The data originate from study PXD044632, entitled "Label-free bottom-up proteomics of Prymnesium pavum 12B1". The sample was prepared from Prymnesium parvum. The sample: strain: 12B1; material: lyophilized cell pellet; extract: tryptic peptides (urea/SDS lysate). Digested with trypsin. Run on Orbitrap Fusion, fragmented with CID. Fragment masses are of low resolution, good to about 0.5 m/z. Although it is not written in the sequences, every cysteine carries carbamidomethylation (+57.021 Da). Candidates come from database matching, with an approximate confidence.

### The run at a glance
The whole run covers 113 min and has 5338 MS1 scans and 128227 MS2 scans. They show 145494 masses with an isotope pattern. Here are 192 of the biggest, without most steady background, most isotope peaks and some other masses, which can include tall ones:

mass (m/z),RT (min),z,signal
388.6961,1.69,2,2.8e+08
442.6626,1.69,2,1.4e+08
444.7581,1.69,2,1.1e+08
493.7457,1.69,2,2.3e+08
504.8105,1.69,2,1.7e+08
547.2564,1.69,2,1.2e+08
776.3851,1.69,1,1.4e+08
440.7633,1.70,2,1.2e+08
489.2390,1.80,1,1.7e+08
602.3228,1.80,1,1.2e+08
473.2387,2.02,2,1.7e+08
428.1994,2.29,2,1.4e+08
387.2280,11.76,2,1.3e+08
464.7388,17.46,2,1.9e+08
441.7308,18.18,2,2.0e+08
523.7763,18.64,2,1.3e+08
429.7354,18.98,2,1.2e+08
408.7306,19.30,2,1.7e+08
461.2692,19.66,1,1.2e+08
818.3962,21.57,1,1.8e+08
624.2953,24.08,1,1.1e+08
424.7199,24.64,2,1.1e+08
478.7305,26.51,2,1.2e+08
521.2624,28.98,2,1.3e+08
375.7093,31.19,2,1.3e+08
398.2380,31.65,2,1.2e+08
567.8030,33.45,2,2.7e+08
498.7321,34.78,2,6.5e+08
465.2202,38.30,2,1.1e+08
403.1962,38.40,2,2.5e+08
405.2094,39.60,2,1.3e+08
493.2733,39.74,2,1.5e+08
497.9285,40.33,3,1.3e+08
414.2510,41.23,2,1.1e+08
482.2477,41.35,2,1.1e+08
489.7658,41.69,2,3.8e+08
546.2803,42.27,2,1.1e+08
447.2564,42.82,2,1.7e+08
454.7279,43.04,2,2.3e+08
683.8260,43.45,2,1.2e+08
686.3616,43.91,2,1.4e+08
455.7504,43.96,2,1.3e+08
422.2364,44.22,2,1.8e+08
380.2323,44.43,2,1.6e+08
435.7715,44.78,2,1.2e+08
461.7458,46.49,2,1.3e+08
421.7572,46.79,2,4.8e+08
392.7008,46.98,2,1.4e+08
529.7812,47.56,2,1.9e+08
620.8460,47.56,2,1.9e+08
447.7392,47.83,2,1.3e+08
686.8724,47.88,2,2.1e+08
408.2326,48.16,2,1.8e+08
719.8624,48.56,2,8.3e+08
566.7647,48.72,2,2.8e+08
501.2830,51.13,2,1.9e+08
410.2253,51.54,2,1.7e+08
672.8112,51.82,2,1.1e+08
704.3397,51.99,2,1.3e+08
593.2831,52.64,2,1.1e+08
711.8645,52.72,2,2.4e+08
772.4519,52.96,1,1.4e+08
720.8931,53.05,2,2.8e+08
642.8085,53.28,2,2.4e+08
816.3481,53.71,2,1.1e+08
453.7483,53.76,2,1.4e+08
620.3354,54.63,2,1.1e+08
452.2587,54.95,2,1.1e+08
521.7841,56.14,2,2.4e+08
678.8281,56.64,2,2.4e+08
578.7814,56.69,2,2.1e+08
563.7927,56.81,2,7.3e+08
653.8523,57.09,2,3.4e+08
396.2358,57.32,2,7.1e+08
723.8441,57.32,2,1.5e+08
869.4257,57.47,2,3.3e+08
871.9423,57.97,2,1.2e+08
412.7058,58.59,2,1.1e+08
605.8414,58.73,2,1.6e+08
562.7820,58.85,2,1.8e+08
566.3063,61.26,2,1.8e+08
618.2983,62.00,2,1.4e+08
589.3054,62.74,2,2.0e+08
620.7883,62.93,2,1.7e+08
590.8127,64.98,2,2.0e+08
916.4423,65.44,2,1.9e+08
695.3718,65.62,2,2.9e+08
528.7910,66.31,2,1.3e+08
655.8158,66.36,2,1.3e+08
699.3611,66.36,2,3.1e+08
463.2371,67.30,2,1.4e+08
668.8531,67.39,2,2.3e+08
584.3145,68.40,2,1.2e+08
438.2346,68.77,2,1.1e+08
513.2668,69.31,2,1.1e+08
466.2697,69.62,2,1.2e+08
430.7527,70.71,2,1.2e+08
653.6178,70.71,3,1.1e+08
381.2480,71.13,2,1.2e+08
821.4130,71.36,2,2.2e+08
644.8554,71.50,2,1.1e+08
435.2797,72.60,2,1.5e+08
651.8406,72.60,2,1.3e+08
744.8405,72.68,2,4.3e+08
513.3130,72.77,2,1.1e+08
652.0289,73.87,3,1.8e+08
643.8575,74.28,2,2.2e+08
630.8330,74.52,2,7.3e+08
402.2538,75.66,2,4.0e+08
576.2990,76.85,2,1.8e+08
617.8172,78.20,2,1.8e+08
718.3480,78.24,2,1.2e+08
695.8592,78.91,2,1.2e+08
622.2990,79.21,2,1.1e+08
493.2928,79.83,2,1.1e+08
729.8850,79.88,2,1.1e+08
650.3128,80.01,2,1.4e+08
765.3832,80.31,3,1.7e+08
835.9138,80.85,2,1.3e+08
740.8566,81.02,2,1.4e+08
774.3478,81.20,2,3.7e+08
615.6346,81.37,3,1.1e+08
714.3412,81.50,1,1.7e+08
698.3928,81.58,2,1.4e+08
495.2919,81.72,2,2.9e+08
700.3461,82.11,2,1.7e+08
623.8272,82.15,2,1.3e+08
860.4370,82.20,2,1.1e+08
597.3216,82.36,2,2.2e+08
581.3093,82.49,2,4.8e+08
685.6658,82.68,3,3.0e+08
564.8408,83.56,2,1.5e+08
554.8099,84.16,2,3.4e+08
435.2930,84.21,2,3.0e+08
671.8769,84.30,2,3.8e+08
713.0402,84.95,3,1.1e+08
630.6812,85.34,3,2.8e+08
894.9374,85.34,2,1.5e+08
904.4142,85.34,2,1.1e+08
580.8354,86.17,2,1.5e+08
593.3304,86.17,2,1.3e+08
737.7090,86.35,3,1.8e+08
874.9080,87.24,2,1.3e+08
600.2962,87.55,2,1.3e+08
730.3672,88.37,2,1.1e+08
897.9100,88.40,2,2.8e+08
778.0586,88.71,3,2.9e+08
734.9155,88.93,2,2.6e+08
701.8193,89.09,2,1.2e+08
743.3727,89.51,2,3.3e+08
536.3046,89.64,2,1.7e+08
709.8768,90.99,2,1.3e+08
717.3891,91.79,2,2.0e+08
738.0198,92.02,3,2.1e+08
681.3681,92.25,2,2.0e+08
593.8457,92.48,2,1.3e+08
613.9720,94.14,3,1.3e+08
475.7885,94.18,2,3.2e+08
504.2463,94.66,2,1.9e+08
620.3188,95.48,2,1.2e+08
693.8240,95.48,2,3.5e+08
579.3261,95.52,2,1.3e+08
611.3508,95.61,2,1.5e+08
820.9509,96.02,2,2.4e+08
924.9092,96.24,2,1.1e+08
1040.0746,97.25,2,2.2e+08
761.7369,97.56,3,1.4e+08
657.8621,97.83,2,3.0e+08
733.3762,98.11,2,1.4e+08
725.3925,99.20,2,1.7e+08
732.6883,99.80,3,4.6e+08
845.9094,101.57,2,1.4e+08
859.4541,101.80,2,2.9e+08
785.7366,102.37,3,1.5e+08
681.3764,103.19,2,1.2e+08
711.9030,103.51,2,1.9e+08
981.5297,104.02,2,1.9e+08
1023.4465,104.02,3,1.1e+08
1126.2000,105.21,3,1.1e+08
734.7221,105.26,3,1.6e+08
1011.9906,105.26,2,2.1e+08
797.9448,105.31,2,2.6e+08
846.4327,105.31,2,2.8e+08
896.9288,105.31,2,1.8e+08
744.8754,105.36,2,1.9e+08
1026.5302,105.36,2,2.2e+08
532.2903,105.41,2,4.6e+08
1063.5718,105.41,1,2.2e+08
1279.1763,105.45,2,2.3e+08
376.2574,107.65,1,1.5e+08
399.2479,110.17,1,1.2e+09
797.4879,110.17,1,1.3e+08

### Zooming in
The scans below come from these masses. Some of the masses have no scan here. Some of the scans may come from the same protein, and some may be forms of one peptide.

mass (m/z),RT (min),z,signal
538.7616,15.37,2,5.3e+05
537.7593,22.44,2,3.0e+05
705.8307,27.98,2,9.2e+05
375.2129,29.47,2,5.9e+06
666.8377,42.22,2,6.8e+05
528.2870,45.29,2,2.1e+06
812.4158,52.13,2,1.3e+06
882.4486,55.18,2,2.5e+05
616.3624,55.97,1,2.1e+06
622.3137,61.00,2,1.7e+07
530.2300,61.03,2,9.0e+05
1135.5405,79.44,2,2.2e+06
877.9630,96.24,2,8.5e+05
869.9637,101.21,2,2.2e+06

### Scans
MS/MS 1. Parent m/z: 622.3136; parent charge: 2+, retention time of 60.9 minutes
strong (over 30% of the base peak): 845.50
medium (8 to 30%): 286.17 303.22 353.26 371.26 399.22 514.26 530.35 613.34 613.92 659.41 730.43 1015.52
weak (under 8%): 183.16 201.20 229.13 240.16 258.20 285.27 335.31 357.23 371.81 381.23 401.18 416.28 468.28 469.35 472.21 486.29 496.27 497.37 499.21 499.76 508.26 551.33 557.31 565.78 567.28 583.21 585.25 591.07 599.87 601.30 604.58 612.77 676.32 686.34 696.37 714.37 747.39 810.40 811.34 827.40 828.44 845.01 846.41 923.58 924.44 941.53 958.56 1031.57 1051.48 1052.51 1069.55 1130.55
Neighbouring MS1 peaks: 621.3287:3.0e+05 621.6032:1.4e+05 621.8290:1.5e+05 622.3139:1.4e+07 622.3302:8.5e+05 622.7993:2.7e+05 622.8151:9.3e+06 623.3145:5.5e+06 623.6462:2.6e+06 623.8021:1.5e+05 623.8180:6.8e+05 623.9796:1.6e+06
Assignment: IDGIDAENLQR 0.99
From: Mitochondrial-processing peptidase subunit beta (AB1Y20_022992, A0AB34JEX8)
Fragment assignments:
229.13  b2
286.17  b3
303.22  y2
371.26  a4
381.23  b4-H2O
399.22  b4
416.28  y3
486.29  a5
496.27  b5-H2O
497.37  b5-H2O isotope
508.26  y9++
514.26  b5
530.35  y4
565.78  y10++
567.28  b6-H2O
585.25  b6
613.34  precursor-H2O++
659.41  y5
696.37  b7-H2O
714.37  b7
730.43  y6
845.50  y7
846.41  y7 isotope
958.56  y8
1015.52  y9
1069.55  b10
1130.55  y10

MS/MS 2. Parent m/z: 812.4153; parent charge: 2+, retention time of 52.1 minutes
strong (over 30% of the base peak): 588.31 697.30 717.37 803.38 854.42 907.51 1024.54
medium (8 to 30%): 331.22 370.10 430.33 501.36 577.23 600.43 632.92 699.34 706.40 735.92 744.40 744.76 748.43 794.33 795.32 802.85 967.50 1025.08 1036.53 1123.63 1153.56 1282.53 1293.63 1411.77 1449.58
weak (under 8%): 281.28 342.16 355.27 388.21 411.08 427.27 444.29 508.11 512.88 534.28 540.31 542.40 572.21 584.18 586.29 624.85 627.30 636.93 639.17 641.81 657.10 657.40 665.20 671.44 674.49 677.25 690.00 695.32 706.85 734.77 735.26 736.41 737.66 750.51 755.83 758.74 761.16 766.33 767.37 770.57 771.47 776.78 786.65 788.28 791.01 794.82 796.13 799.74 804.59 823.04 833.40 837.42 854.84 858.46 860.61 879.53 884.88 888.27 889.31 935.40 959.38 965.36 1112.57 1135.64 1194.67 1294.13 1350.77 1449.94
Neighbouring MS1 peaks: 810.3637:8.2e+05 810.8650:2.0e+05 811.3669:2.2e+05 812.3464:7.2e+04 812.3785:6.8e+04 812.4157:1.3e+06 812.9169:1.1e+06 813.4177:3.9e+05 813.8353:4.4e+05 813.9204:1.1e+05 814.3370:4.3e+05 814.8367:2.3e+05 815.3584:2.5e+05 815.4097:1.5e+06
Assignment: unknown

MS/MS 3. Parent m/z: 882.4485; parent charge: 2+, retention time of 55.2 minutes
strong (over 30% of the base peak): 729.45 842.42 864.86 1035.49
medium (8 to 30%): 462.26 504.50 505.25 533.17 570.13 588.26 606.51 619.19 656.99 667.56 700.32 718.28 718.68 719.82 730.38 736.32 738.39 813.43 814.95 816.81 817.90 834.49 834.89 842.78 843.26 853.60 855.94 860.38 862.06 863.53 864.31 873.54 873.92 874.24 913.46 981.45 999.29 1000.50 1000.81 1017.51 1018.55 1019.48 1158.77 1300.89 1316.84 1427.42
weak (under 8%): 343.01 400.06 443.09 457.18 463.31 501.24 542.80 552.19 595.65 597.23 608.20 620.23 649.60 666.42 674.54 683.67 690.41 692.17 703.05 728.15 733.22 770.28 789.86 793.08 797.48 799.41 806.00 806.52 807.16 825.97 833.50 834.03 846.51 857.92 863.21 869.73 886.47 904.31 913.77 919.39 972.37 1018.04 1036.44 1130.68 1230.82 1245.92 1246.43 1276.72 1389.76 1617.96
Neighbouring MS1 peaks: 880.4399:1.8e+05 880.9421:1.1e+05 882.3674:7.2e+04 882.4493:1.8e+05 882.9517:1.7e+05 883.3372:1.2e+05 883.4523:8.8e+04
Assignment: TSTASASGTSAIPVASVEK 0.99
From: Plastid lipid-associated protein/fibrillin conserved domain-containing protein (AB1Y20_011407, A0AB34IN53)
Fragment assignments:
462.26  y4
463.31  y4 isotope
501.24  b6-H2O
533.17  y5
588.26  b7-H2O
606.51  b7
729.45  y7
730.38  y7 isotope
833.50  b10-H2O
842.42  y8
873.54  precursor-H2O++
904.31  b11-H2O
913.46  y9
1000.81  y10
1017.51  b12-H2O
1035.49  b12
1036.44  b12 isotope
1158.77  y12
1316.84  y14
1389.76  b16
1617.96  b18

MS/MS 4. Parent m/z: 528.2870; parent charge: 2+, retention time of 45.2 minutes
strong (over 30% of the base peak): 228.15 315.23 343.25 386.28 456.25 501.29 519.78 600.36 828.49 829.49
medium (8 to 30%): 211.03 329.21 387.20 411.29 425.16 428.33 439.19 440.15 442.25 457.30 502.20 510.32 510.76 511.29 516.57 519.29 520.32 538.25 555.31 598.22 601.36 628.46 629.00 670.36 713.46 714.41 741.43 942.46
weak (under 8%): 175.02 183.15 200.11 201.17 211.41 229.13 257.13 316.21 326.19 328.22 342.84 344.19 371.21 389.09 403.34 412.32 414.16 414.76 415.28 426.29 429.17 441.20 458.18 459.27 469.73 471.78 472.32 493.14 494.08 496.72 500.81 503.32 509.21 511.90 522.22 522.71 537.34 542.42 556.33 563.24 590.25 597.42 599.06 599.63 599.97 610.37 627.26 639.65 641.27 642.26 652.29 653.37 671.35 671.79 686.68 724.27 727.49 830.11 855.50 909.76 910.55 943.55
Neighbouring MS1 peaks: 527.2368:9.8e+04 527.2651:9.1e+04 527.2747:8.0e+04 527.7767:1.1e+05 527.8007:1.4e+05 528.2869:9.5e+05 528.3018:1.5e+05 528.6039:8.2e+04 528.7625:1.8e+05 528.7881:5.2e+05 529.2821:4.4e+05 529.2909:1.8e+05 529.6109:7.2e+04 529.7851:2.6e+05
Assignment: IRWVDGPGR 0.85
From: Uncharacterized protein (AB1Y20_011125, A0AB34INE5)
Fragment assignments:
329.21  y3
386.28  y4
387.20  y4 isotope
428.33  a3
439.19  b3-NH3
440.15  b3-NH3 isotope
456.25  b3
457.30  b3 isotope
501.29  y5
502.20  y5 isotope
519.78  precursor-H2O++
537.34  b4-H2O
538.25  b4-NH3
555.31  b4
556.33  b4 isotope
600.36  y6
601.36  y6 isotope
652.29  b5-H2O
670.36  b5
671.35  b5 isotope
727.49  b6
942.46  y8
943.55  y8 isotope

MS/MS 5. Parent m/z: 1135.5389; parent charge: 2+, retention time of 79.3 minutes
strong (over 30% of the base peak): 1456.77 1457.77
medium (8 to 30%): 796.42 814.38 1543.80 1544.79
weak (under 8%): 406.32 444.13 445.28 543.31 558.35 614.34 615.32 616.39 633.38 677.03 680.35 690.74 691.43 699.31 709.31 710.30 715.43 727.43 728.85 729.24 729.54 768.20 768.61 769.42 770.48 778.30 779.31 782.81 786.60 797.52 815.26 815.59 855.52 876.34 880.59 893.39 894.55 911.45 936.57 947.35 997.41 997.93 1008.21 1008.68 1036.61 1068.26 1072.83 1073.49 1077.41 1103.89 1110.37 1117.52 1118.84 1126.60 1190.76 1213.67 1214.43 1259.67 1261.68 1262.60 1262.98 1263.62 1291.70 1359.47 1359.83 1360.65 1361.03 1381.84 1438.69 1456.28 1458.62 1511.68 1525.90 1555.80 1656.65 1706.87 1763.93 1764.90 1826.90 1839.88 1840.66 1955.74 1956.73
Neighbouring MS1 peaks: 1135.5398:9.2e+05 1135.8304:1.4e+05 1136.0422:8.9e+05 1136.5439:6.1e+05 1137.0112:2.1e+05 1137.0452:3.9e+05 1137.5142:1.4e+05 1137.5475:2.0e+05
Assignment: LYTEGYSPPPGETYTAVEAPK 0.99
From: NADH-quinone oxidoreductase subunit D domain-containing protein (AB1Y20_019179, A0AB34JTI2)
Fragment assignments:
444.13  y4
709.31  b6-H2O
710.30  b6-H2O isotope
727.43  b6
728.85  y14++
796.42  b7-H2O
797.52  b7-H2O isotope
814.38  b7
815.26  b7 isotope
911.45  b8
997.41  y19++
1262.60  y12
1359.83  y13
1360.65  y13 isotope
1456.77  y14
1457.77  y14 isotope
1543.80  y15
1544.79  y15 isotope
1656.65  b15
1763.93  y17
1764.90  y17 isotope
1826.90  b17
1955.74  b18
1956.73  b18 isotope

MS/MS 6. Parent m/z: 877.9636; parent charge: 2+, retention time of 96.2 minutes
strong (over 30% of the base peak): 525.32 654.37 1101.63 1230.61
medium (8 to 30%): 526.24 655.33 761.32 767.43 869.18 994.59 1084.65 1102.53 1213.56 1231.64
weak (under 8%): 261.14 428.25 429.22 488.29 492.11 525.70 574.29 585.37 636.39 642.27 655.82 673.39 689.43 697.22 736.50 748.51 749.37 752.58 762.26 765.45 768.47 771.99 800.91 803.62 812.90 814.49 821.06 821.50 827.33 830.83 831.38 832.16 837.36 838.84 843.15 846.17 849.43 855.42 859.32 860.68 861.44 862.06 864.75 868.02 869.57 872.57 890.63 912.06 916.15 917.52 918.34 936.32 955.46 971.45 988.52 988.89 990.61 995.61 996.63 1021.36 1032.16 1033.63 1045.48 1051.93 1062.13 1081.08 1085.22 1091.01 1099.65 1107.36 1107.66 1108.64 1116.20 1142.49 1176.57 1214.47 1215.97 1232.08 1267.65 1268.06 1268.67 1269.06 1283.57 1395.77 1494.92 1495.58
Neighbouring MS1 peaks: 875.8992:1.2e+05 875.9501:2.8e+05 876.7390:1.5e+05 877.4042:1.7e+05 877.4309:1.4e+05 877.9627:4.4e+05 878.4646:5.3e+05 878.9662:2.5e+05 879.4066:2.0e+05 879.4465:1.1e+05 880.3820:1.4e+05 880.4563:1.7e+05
Assignment: IM(+15.99)VQCLNLLEPGPVR 0.99
From: NADH-quinone oxidoreductase subunit D domain-containing protein (AB1Y20_019179, A0AB34JTI2)
Fragment assignments:
261.14  b2
428.25  y4
488.29  b4
525.32  y5
636.39  y6-H2O
654.37  y6
655.33  y6 isotope
761.32  b6
762.26  b6 isotope
767.43  y7
768.47  y7 isotope
869.18  precursor-H2O++
971.45  b8-NH3
988.52  b8
994.59  y9
995.61  y9 isotope
1084.65  b9-NH3
1101.63  b9
1102.53  b9 isotope
1107.66  y10
1213.56  b10-NH3
1214.47  b10-NH3 isotope
1230.61  b10
1231.64  b10 isotope
1267.65  y11
1395.77  y12
1494.92  y13

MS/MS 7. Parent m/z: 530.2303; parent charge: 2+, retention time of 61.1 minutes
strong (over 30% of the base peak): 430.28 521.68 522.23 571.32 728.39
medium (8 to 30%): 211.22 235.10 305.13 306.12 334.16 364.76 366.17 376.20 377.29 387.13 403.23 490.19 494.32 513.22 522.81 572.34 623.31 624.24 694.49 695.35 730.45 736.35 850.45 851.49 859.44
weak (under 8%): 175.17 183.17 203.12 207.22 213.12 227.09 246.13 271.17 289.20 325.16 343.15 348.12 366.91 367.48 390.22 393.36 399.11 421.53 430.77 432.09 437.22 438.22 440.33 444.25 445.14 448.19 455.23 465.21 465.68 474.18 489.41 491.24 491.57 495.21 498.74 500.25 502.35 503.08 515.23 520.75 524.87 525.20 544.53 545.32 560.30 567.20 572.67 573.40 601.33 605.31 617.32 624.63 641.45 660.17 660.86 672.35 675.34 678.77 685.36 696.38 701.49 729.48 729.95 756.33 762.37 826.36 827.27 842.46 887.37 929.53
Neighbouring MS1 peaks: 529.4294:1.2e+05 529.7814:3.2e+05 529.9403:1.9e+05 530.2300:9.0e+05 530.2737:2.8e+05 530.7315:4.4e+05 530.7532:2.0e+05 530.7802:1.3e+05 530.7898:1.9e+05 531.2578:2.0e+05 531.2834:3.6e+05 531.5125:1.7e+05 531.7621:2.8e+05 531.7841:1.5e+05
Assignment: M(+15.99)SMAETFAR 0.60; MSM(+15.99)AETFAR 0.25
The peaks do not settle the modification site.
From: Mitochondrial-processing peptidase subunit beta (AB1Y20_022992, A0AB34JEX8)
Fragment assignments (top candidate):
175.17  y1
207.22  a2
235.10  b2
246.13  y2
348.12  b3-H2O
366.17  b3
376.20  y3-NH3
393.36  y3
437.22  b4
494.32  y4
521.68  precursor-H2O++
605.31  y5-H2O
623.31  y5
694.49  y6

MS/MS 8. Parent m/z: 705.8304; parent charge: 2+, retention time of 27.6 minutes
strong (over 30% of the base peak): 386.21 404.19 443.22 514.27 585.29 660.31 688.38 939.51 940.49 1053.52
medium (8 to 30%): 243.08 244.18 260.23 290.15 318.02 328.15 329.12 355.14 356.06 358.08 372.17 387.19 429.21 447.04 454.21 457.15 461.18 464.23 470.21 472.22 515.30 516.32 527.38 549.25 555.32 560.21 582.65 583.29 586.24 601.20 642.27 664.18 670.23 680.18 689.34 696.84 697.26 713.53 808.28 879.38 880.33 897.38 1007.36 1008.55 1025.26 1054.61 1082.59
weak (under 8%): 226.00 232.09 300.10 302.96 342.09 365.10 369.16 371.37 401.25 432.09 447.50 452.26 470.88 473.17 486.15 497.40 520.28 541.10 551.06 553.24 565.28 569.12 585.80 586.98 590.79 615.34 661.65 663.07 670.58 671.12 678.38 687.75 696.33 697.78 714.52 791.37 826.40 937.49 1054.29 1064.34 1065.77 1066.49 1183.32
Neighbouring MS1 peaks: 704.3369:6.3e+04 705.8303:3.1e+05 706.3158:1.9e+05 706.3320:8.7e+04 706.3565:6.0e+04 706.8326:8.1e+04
Assignment: EVENPEQAQGPGR 0.99
From: Serine/threonine-protein phosphatase (AB1Y20_007978, A0AB34IVT8)
Fragment assignments:
232.09  y2
329.12  y3
358.08  b3
369.16  y4-NH3
386.21  y4
387.19  y4 isotope
454.21  b4-H2O
470.21  y9++
472.22  b4
514.27  y5
515.30  y5 isotope
527.38  y10++
569.12  b5
585.29  y6
696.33  y7-NH3
696.84  precursor-H2O++
808.28  b7-H2O
826.40  b7
879.38  b8-H2O
897.38  b8
939.51  y9
940.49  y9 isotope
1007.36  b9-H2O
1053.52  y10
1082.59  b10

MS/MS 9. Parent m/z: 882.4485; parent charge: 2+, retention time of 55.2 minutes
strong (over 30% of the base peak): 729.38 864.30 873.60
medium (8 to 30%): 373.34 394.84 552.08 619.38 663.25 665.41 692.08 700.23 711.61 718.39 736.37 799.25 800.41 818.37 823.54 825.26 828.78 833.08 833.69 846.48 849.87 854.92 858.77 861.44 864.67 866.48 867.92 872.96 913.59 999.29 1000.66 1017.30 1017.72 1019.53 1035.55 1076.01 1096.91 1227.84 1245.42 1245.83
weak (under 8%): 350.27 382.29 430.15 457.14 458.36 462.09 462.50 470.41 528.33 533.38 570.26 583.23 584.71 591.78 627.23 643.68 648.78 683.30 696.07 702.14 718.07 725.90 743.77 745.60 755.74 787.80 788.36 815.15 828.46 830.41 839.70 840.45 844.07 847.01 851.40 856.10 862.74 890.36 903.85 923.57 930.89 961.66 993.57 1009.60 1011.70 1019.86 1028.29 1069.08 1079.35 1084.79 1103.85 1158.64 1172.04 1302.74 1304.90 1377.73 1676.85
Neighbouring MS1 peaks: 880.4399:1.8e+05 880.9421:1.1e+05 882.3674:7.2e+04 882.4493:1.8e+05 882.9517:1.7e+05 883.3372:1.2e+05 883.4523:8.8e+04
The same precursor as scan 3 and at about the same time. The peaks in common include that scan's b12, y4, y5, y7, y9, y10 and y12.
Assignment: TSTASASGTSAIPVASVEK 0.99
From: Plastid lipid-associated protein/fibrillin conserved domain-containing protein (AB1Y20_011407, A0AB34IN53)
Fragment assignments:
430.15  b5-H2O
462.09  y4
533.38  y5
663.25  b8
729.38  y7
788.36  y17++
851.40  b10
873.60  precursor-H2O++
913.59  y9
1000.66  y10
1035.55  b12
1158.64  y12
1245.42  y13
1302.74  b15

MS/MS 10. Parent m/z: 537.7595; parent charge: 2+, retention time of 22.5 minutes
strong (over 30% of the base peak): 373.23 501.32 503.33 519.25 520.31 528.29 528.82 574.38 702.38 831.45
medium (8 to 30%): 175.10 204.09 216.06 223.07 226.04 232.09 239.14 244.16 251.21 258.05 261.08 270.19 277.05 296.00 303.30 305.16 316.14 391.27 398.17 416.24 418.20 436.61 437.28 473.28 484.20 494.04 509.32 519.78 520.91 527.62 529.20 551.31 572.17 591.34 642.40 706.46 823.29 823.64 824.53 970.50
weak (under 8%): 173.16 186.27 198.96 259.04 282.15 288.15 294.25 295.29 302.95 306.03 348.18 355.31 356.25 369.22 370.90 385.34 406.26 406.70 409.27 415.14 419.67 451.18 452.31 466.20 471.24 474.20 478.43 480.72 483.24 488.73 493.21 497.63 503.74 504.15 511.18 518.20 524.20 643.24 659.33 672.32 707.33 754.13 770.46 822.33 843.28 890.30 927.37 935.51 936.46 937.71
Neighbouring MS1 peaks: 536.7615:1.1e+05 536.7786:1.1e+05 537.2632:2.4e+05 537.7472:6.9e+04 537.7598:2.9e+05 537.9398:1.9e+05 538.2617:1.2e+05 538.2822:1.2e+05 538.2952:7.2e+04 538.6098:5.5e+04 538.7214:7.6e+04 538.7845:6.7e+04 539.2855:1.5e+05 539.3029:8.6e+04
Assignment: NEEQASLAGR 0.99
From: SAP domain-containing protein (AB1Y20_012721, A0AB34IIP7)
Fragment assignments:
175.10  y1
216.06  a2
226.04  b2-H2O
232.09  y2
244.16  b2
303.30  y3
356.25  b3-NH3
373.23  b3
416.24  y4
473.28  a4
483.24  b4-H2O
484.20  b4-NH3
501.32  b4
503.33  y5
528.29  precursor-H2O++
572.17  b5
574.38  y6
659.33  b6
702.38  y7
831.45  y8
843.28  b8

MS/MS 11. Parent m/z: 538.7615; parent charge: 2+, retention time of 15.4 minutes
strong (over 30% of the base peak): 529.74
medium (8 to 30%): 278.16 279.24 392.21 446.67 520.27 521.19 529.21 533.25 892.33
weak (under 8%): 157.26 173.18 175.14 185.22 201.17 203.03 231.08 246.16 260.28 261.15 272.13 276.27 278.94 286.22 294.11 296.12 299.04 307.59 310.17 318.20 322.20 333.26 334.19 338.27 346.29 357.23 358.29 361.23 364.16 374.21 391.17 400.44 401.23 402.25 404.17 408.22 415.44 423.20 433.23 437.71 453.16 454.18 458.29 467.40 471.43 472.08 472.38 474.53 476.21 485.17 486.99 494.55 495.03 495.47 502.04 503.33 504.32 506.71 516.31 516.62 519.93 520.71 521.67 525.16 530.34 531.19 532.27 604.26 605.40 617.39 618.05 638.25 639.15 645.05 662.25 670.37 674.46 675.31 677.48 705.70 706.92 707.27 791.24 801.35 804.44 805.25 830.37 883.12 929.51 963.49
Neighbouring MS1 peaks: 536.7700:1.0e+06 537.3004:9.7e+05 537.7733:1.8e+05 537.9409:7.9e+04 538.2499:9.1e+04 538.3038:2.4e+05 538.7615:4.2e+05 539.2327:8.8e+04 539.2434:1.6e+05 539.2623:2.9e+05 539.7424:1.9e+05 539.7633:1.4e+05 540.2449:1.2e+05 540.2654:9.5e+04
Assignment: LATEEEQTR 0.99
From: PH domain-containing protein (AB1Y20_020392, A0AB34JXA1)
Fragment assignments:
175.14  y1
185.22  b2
276.27  y2
404.17  y3
446.67  y7++
529.74  precursor-H2O++
533.25  y4
662.25  y5
791.24  y6
801.35  b7
892.33  y7
963.49  y8

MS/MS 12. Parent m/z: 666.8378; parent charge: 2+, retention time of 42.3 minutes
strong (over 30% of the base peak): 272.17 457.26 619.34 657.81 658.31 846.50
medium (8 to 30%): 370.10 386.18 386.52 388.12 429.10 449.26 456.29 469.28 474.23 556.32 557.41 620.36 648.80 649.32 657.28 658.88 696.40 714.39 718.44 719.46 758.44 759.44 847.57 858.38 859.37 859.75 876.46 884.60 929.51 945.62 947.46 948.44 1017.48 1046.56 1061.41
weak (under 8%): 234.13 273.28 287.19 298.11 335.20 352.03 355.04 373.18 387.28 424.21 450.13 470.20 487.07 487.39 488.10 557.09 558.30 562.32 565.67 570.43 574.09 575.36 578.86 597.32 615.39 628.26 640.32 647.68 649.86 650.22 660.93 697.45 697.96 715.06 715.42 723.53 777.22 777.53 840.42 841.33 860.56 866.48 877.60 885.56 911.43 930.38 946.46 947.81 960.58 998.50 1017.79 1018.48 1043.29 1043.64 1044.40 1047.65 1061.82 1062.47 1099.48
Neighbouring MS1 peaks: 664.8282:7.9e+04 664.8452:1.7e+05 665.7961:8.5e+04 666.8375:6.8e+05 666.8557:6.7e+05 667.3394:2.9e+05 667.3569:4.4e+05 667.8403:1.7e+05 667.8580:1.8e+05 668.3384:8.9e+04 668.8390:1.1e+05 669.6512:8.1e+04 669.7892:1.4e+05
Assignment: DSLGTTTTVANPR 0.99
From: PH domain-containing protein (AB1Y20_020392, A0AB34JXA1)
Fragment assignments:
272.17  y2
298.11  b3-H2O
373.18  b4
386.18  y3
456.29  b5-H2O
457.26  y4
474.23  b5
556.32  y5
575.36  b6
640.32  y6-NH3
657.28  y6
657.81  precursor-H2O++
758.44  y7
759.44  y7 isotope
858.38  b9-H2O
859.37  y8
876.46  b9
877.60  b9 isotope
929.51  b10-H2O
930.38  b10-H2O isotope
947.46  b10
960.58  y9
1017.48  y10
1061.41  b11

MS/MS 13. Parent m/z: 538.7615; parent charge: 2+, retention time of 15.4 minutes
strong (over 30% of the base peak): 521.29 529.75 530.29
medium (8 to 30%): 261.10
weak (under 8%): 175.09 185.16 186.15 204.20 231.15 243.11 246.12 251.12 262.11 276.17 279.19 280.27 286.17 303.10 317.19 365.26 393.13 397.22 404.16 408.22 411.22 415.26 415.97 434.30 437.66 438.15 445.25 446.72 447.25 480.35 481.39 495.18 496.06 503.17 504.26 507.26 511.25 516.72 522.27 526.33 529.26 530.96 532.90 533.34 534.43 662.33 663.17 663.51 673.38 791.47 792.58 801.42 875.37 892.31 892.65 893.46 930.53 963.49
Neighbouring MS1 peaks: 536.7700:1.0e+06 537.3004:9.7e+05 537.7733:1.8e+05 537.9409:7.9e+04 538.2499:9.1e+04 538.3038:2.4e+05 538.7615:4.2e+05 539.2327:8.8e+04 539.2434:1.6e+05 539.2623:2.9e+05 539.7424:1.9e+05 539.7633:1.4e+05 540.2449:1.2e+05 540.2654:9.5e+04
The same precursor as scan 11 and at about the same time. Shared peaks include scan 11's b2, y1, y2, y3, y4, y5, y7 and y7++.
Assignment: LATEEEQTR 0.99
From: PH domain-containing protein (AB1Y20_020392, A0AB34JXA1)
Fragment assignments:
175.09  y1
185.16  b2
276.17  y2
286.17  b3
404.16  y3
415.26  b4
446.72  y7++
529.75  precursor-H2O++
533.34  y4
662.33  y5
663.17  y5 isotope
892.31  y7

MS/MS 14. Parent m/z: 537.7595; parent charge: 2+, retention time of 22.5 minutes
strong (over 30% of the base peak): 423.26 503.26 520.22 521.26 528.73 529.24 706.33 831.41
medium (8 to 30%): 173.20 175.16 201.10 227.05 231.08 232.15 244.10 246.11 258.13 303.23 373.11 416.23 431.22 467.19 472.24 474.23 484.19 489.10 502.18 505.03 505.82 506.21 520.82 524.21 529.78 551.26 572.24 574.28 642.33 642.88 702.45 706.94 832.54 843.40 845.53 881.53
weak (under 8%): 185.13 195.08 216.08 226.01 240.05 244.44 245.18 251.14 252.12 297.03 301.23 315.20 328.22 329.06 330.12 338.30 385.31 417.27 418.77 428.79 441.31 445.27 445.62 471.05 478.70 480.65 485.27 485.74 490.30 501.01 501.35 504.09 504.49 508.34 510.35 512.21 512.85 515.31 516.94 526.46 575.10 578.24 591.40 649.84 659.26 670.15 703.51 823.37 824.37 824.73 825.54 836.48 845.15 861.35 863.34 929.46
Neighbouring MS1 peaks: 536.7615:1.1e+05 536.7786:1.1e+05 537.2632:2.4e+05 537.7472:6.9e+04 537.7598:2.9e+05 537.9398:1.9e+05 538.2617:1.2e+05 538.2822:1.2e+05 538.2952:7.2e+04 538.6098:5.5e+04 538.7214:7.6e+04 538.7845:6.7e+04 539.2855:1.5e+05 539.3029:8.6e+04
The same precursor as scan 10 and at about the same time. Recurring here: scan 10's y1, y2, y3, y4, y5, y6, y7 and y8.
Assignment: NEEQASLAGR 0.99
From: SAP domain-containing protein (AB1Y20_012721, A0AB34IIP7)
Fragment assignments:
175.16  y1
216.08  a2
226.01  b2-H2O
227.05  b2-NH3
232.15  y2
244.10  b2
303.23  y3
373.11  b3
416.23  y4
484.19  b4-NH3
503.26  y5
504.09  y5 isotope
529.24  precursor-H2O++
572.24  b5
574.28  y6
575.10  y6 isotope
659.26  b6
702.45  y7
703.51  y7 isotope
831.41  y8
832.54  y8 isotope
843.40  b8

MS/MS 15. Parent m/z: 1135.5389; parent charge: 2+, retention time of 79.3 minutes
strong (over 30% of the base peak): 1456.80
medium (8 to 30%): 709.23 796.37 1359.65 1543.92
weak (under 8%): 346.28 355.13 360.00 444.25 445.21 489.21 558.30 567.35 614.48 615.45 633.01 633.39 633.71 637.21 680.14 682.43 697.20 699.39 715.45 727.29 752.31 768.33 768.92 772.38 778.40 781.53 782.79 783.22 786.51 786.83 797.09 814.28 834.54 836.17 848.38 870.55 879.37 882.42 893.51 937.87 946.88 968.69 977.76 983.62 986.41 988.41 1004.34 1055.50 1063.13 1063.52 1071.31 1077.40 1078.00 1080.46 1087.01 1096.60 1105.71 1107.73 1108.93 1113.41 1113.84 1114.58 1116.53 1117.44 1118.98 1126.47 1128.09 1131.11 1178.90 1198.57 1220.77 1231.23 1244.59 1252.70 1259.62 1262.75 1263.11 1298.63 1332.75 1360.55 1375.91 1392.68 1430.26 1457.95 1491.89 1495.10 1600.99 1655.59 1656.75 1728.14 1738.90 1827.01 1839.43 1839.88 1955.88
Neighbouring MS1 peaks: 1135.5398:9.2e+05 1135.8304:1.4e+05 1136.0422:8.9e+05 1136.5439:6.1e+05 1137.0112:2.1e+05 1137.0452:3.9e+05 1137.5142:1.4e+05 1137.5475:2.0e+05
Same precursor as scan 5 and at about the same time. The peaks in common include that scan's b7, b15, b17, b18, y12, y13, y14 and y15.
Assignment: LYTEGYSPPPGETYTAVEAPK 0.99
From: NADH-quinone oxidoreductase subunit D domain-containing protein (AB1Y20_019179, A0AB34JTI2)
Fragment assignments:
614.48  y6
709.23  b6-H2O
715.45  y7
727.29  b6
772.38  y15++
786.51  a7
796.37  b7-H2O
814.28  b7
882.42  y17++
893.51  b8-H2O
1105.71  b10
1262.75  y12
1359.65  y13
1360.55  y13 isotope
1456.80  y14
1457.95  y14 isotope
1543.92  y15
1656.75  b15
1827.01  b17
1955.88  b18

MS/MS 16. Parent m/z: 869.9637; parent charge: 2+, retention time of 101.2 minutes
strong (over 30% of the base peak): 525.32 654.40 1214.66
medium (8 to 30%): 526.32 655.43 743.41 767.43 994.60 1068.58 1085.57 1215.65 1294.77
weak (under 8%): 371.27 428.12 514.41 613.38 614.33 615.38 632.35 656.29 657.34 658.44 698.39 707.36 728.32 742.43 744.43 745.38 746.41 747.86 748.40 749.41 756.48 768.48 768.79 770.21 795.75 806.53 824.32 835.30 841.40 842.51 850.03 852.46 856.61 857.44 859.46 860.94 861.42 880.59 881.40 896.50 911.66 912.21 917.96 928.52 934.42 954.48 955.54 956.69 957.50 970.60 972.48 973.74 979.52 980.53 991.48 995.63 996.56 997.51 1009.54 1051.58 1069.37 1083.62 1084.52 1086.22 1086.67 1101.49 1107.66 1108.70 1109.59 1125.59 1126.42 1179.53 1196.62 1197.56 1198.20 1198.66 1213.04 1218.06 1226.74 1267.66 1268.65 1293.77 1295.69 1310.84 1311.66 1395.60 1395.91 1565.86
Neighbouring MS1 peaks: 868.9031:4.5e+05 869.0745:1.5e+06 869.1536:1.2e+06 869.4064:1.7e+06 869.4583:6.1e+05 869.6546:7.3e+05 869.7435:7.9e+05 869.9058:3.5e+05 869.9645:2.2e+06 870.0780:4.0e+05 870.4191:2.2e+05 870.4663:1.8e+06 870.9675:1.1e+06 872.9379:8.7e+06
Against scan 6, this peptide measures about 16.00 Da lighter. Recurring here: that scan's y4, y5, y6, y7, y9, y10 and y11. Shifted by that mass: scan 6's b6 to 745.38, b8 to 972.48, b9 to 1085.57, b10 to 1214.66.
Assignment: IMVQCLNLLEPGPVR 0.99
From: NADH-quinone oxidoreductase subunit D domain-containing protein (AB1Y20_019179, A0AB34JTI2)
Fragment assignments:
371.27  y3
428.12  y4
525.32  y5
526.32  y5 isotope
632.35  b5
654.40  y6
655.43  y6 isotope
698.39  y12++
745.38  b6
746.41  b6 isotope
749.41  y7-H2O
767.43  y7
768.48  y7 isotope
841.40  b7-H2O
859.46  b7
860.94  precursor-H2O++
880.59  y8
954.48  b8-H2O
955.54  b8-NH3
956.69  b8-NH3 isotope
972.48  b8
994.60  y9
995.63  y9 isotope
1068.58  b9-NH3
1085.57  b9
1107.66  y10
1108.70  y10 isotope
1196.62  b10-H2O
1197.56  b10-NH3
1214.66  b10
1215.65  b10 isotope
1267.66  y11
1268.65  y11 isotope
1293.77  b11-H2O
1294.77  b11-NH3
1295.69  b11-NH3 isotope

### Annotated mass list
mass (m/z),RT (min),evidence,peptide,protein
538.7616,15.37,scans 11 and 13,LATEEEQTR,PH domain-containing protein (A0AB34JXA1)
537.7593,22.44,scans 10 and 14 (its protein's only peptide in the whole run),NEEQASLAGR,SAP domain-containing protein (A0AB34IIP7) (rests on one peptide)
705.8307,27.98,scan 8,EVENPEQAQGPGR,Serine/threonine-protein phosphatase (A0AB34IVT8)
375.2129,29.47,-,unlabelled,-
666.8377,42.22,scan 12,DSLGTTTTVANPR,PH domain-containing protein (A0AB34JXA1)
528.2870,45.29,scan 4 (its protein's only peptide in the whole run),IRWVDGPGR,Uncharacterized protein (A0AB34INE5) (rests on one peptide)
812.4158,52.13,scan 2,unlabelled,-
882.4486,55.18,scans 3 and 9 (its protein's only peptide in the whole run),TSTASASGTSAIPVASVEK,Plastid lipid-associated protein/fibrillin conserved domain-containing protein (A0AB34IN53) (rests on one peptide)
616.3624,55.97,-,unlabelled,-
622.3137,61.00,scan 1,IDGIDAENLQR,Mitochondrial-processing peptidase subunit beta (A0AB34JEX8)
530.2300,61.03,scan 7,M(+15.99)SMAETFAR (site uncertain),Mitochondrial-processing peptidase subunit beta (A0AB34JEX8)
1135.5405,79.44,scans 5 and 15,LYTEGYSPPPGETYTAVEAPK,NADH-quinone oxidoreductase subunit D domain-containing protein (A0AB34JTI2)
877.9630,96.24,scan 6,IM(+15.99)VQCLNLLEPGPVR,NADH-quinone oxidoreductase subunit D domain-containing protein (A0AB34JTI2)
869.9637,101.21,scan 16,IMVQCLNLLEPGPVR,NADH-quinone oxidoreductase subunit D domain-containing protein (A0AB34JTI2)

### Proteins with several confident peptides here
- Scans 1 and 7: 2 peptides of Mitochondrial-processing peptidase subunit beta (AB1Y20_022992, A0AB34JEX8). These scans cover residues 405-424 of its 462 residues.
- Scans 5, 6, 15 and 16: 2 peptides of NADH-quinone oxidoreductase subunit D domain-containing protein (AB1Y20_019179, A0AB34JTI2). These scans cover residues 331-345 and 372-392 of its 451 residues.
- Scans 11, 12 and 13: 2 peptides of PH domain-containing protein (AB1Y20_020392, A0AB34JXA1). These scans cover residues 534-546 and 575-583 of its 592 residues.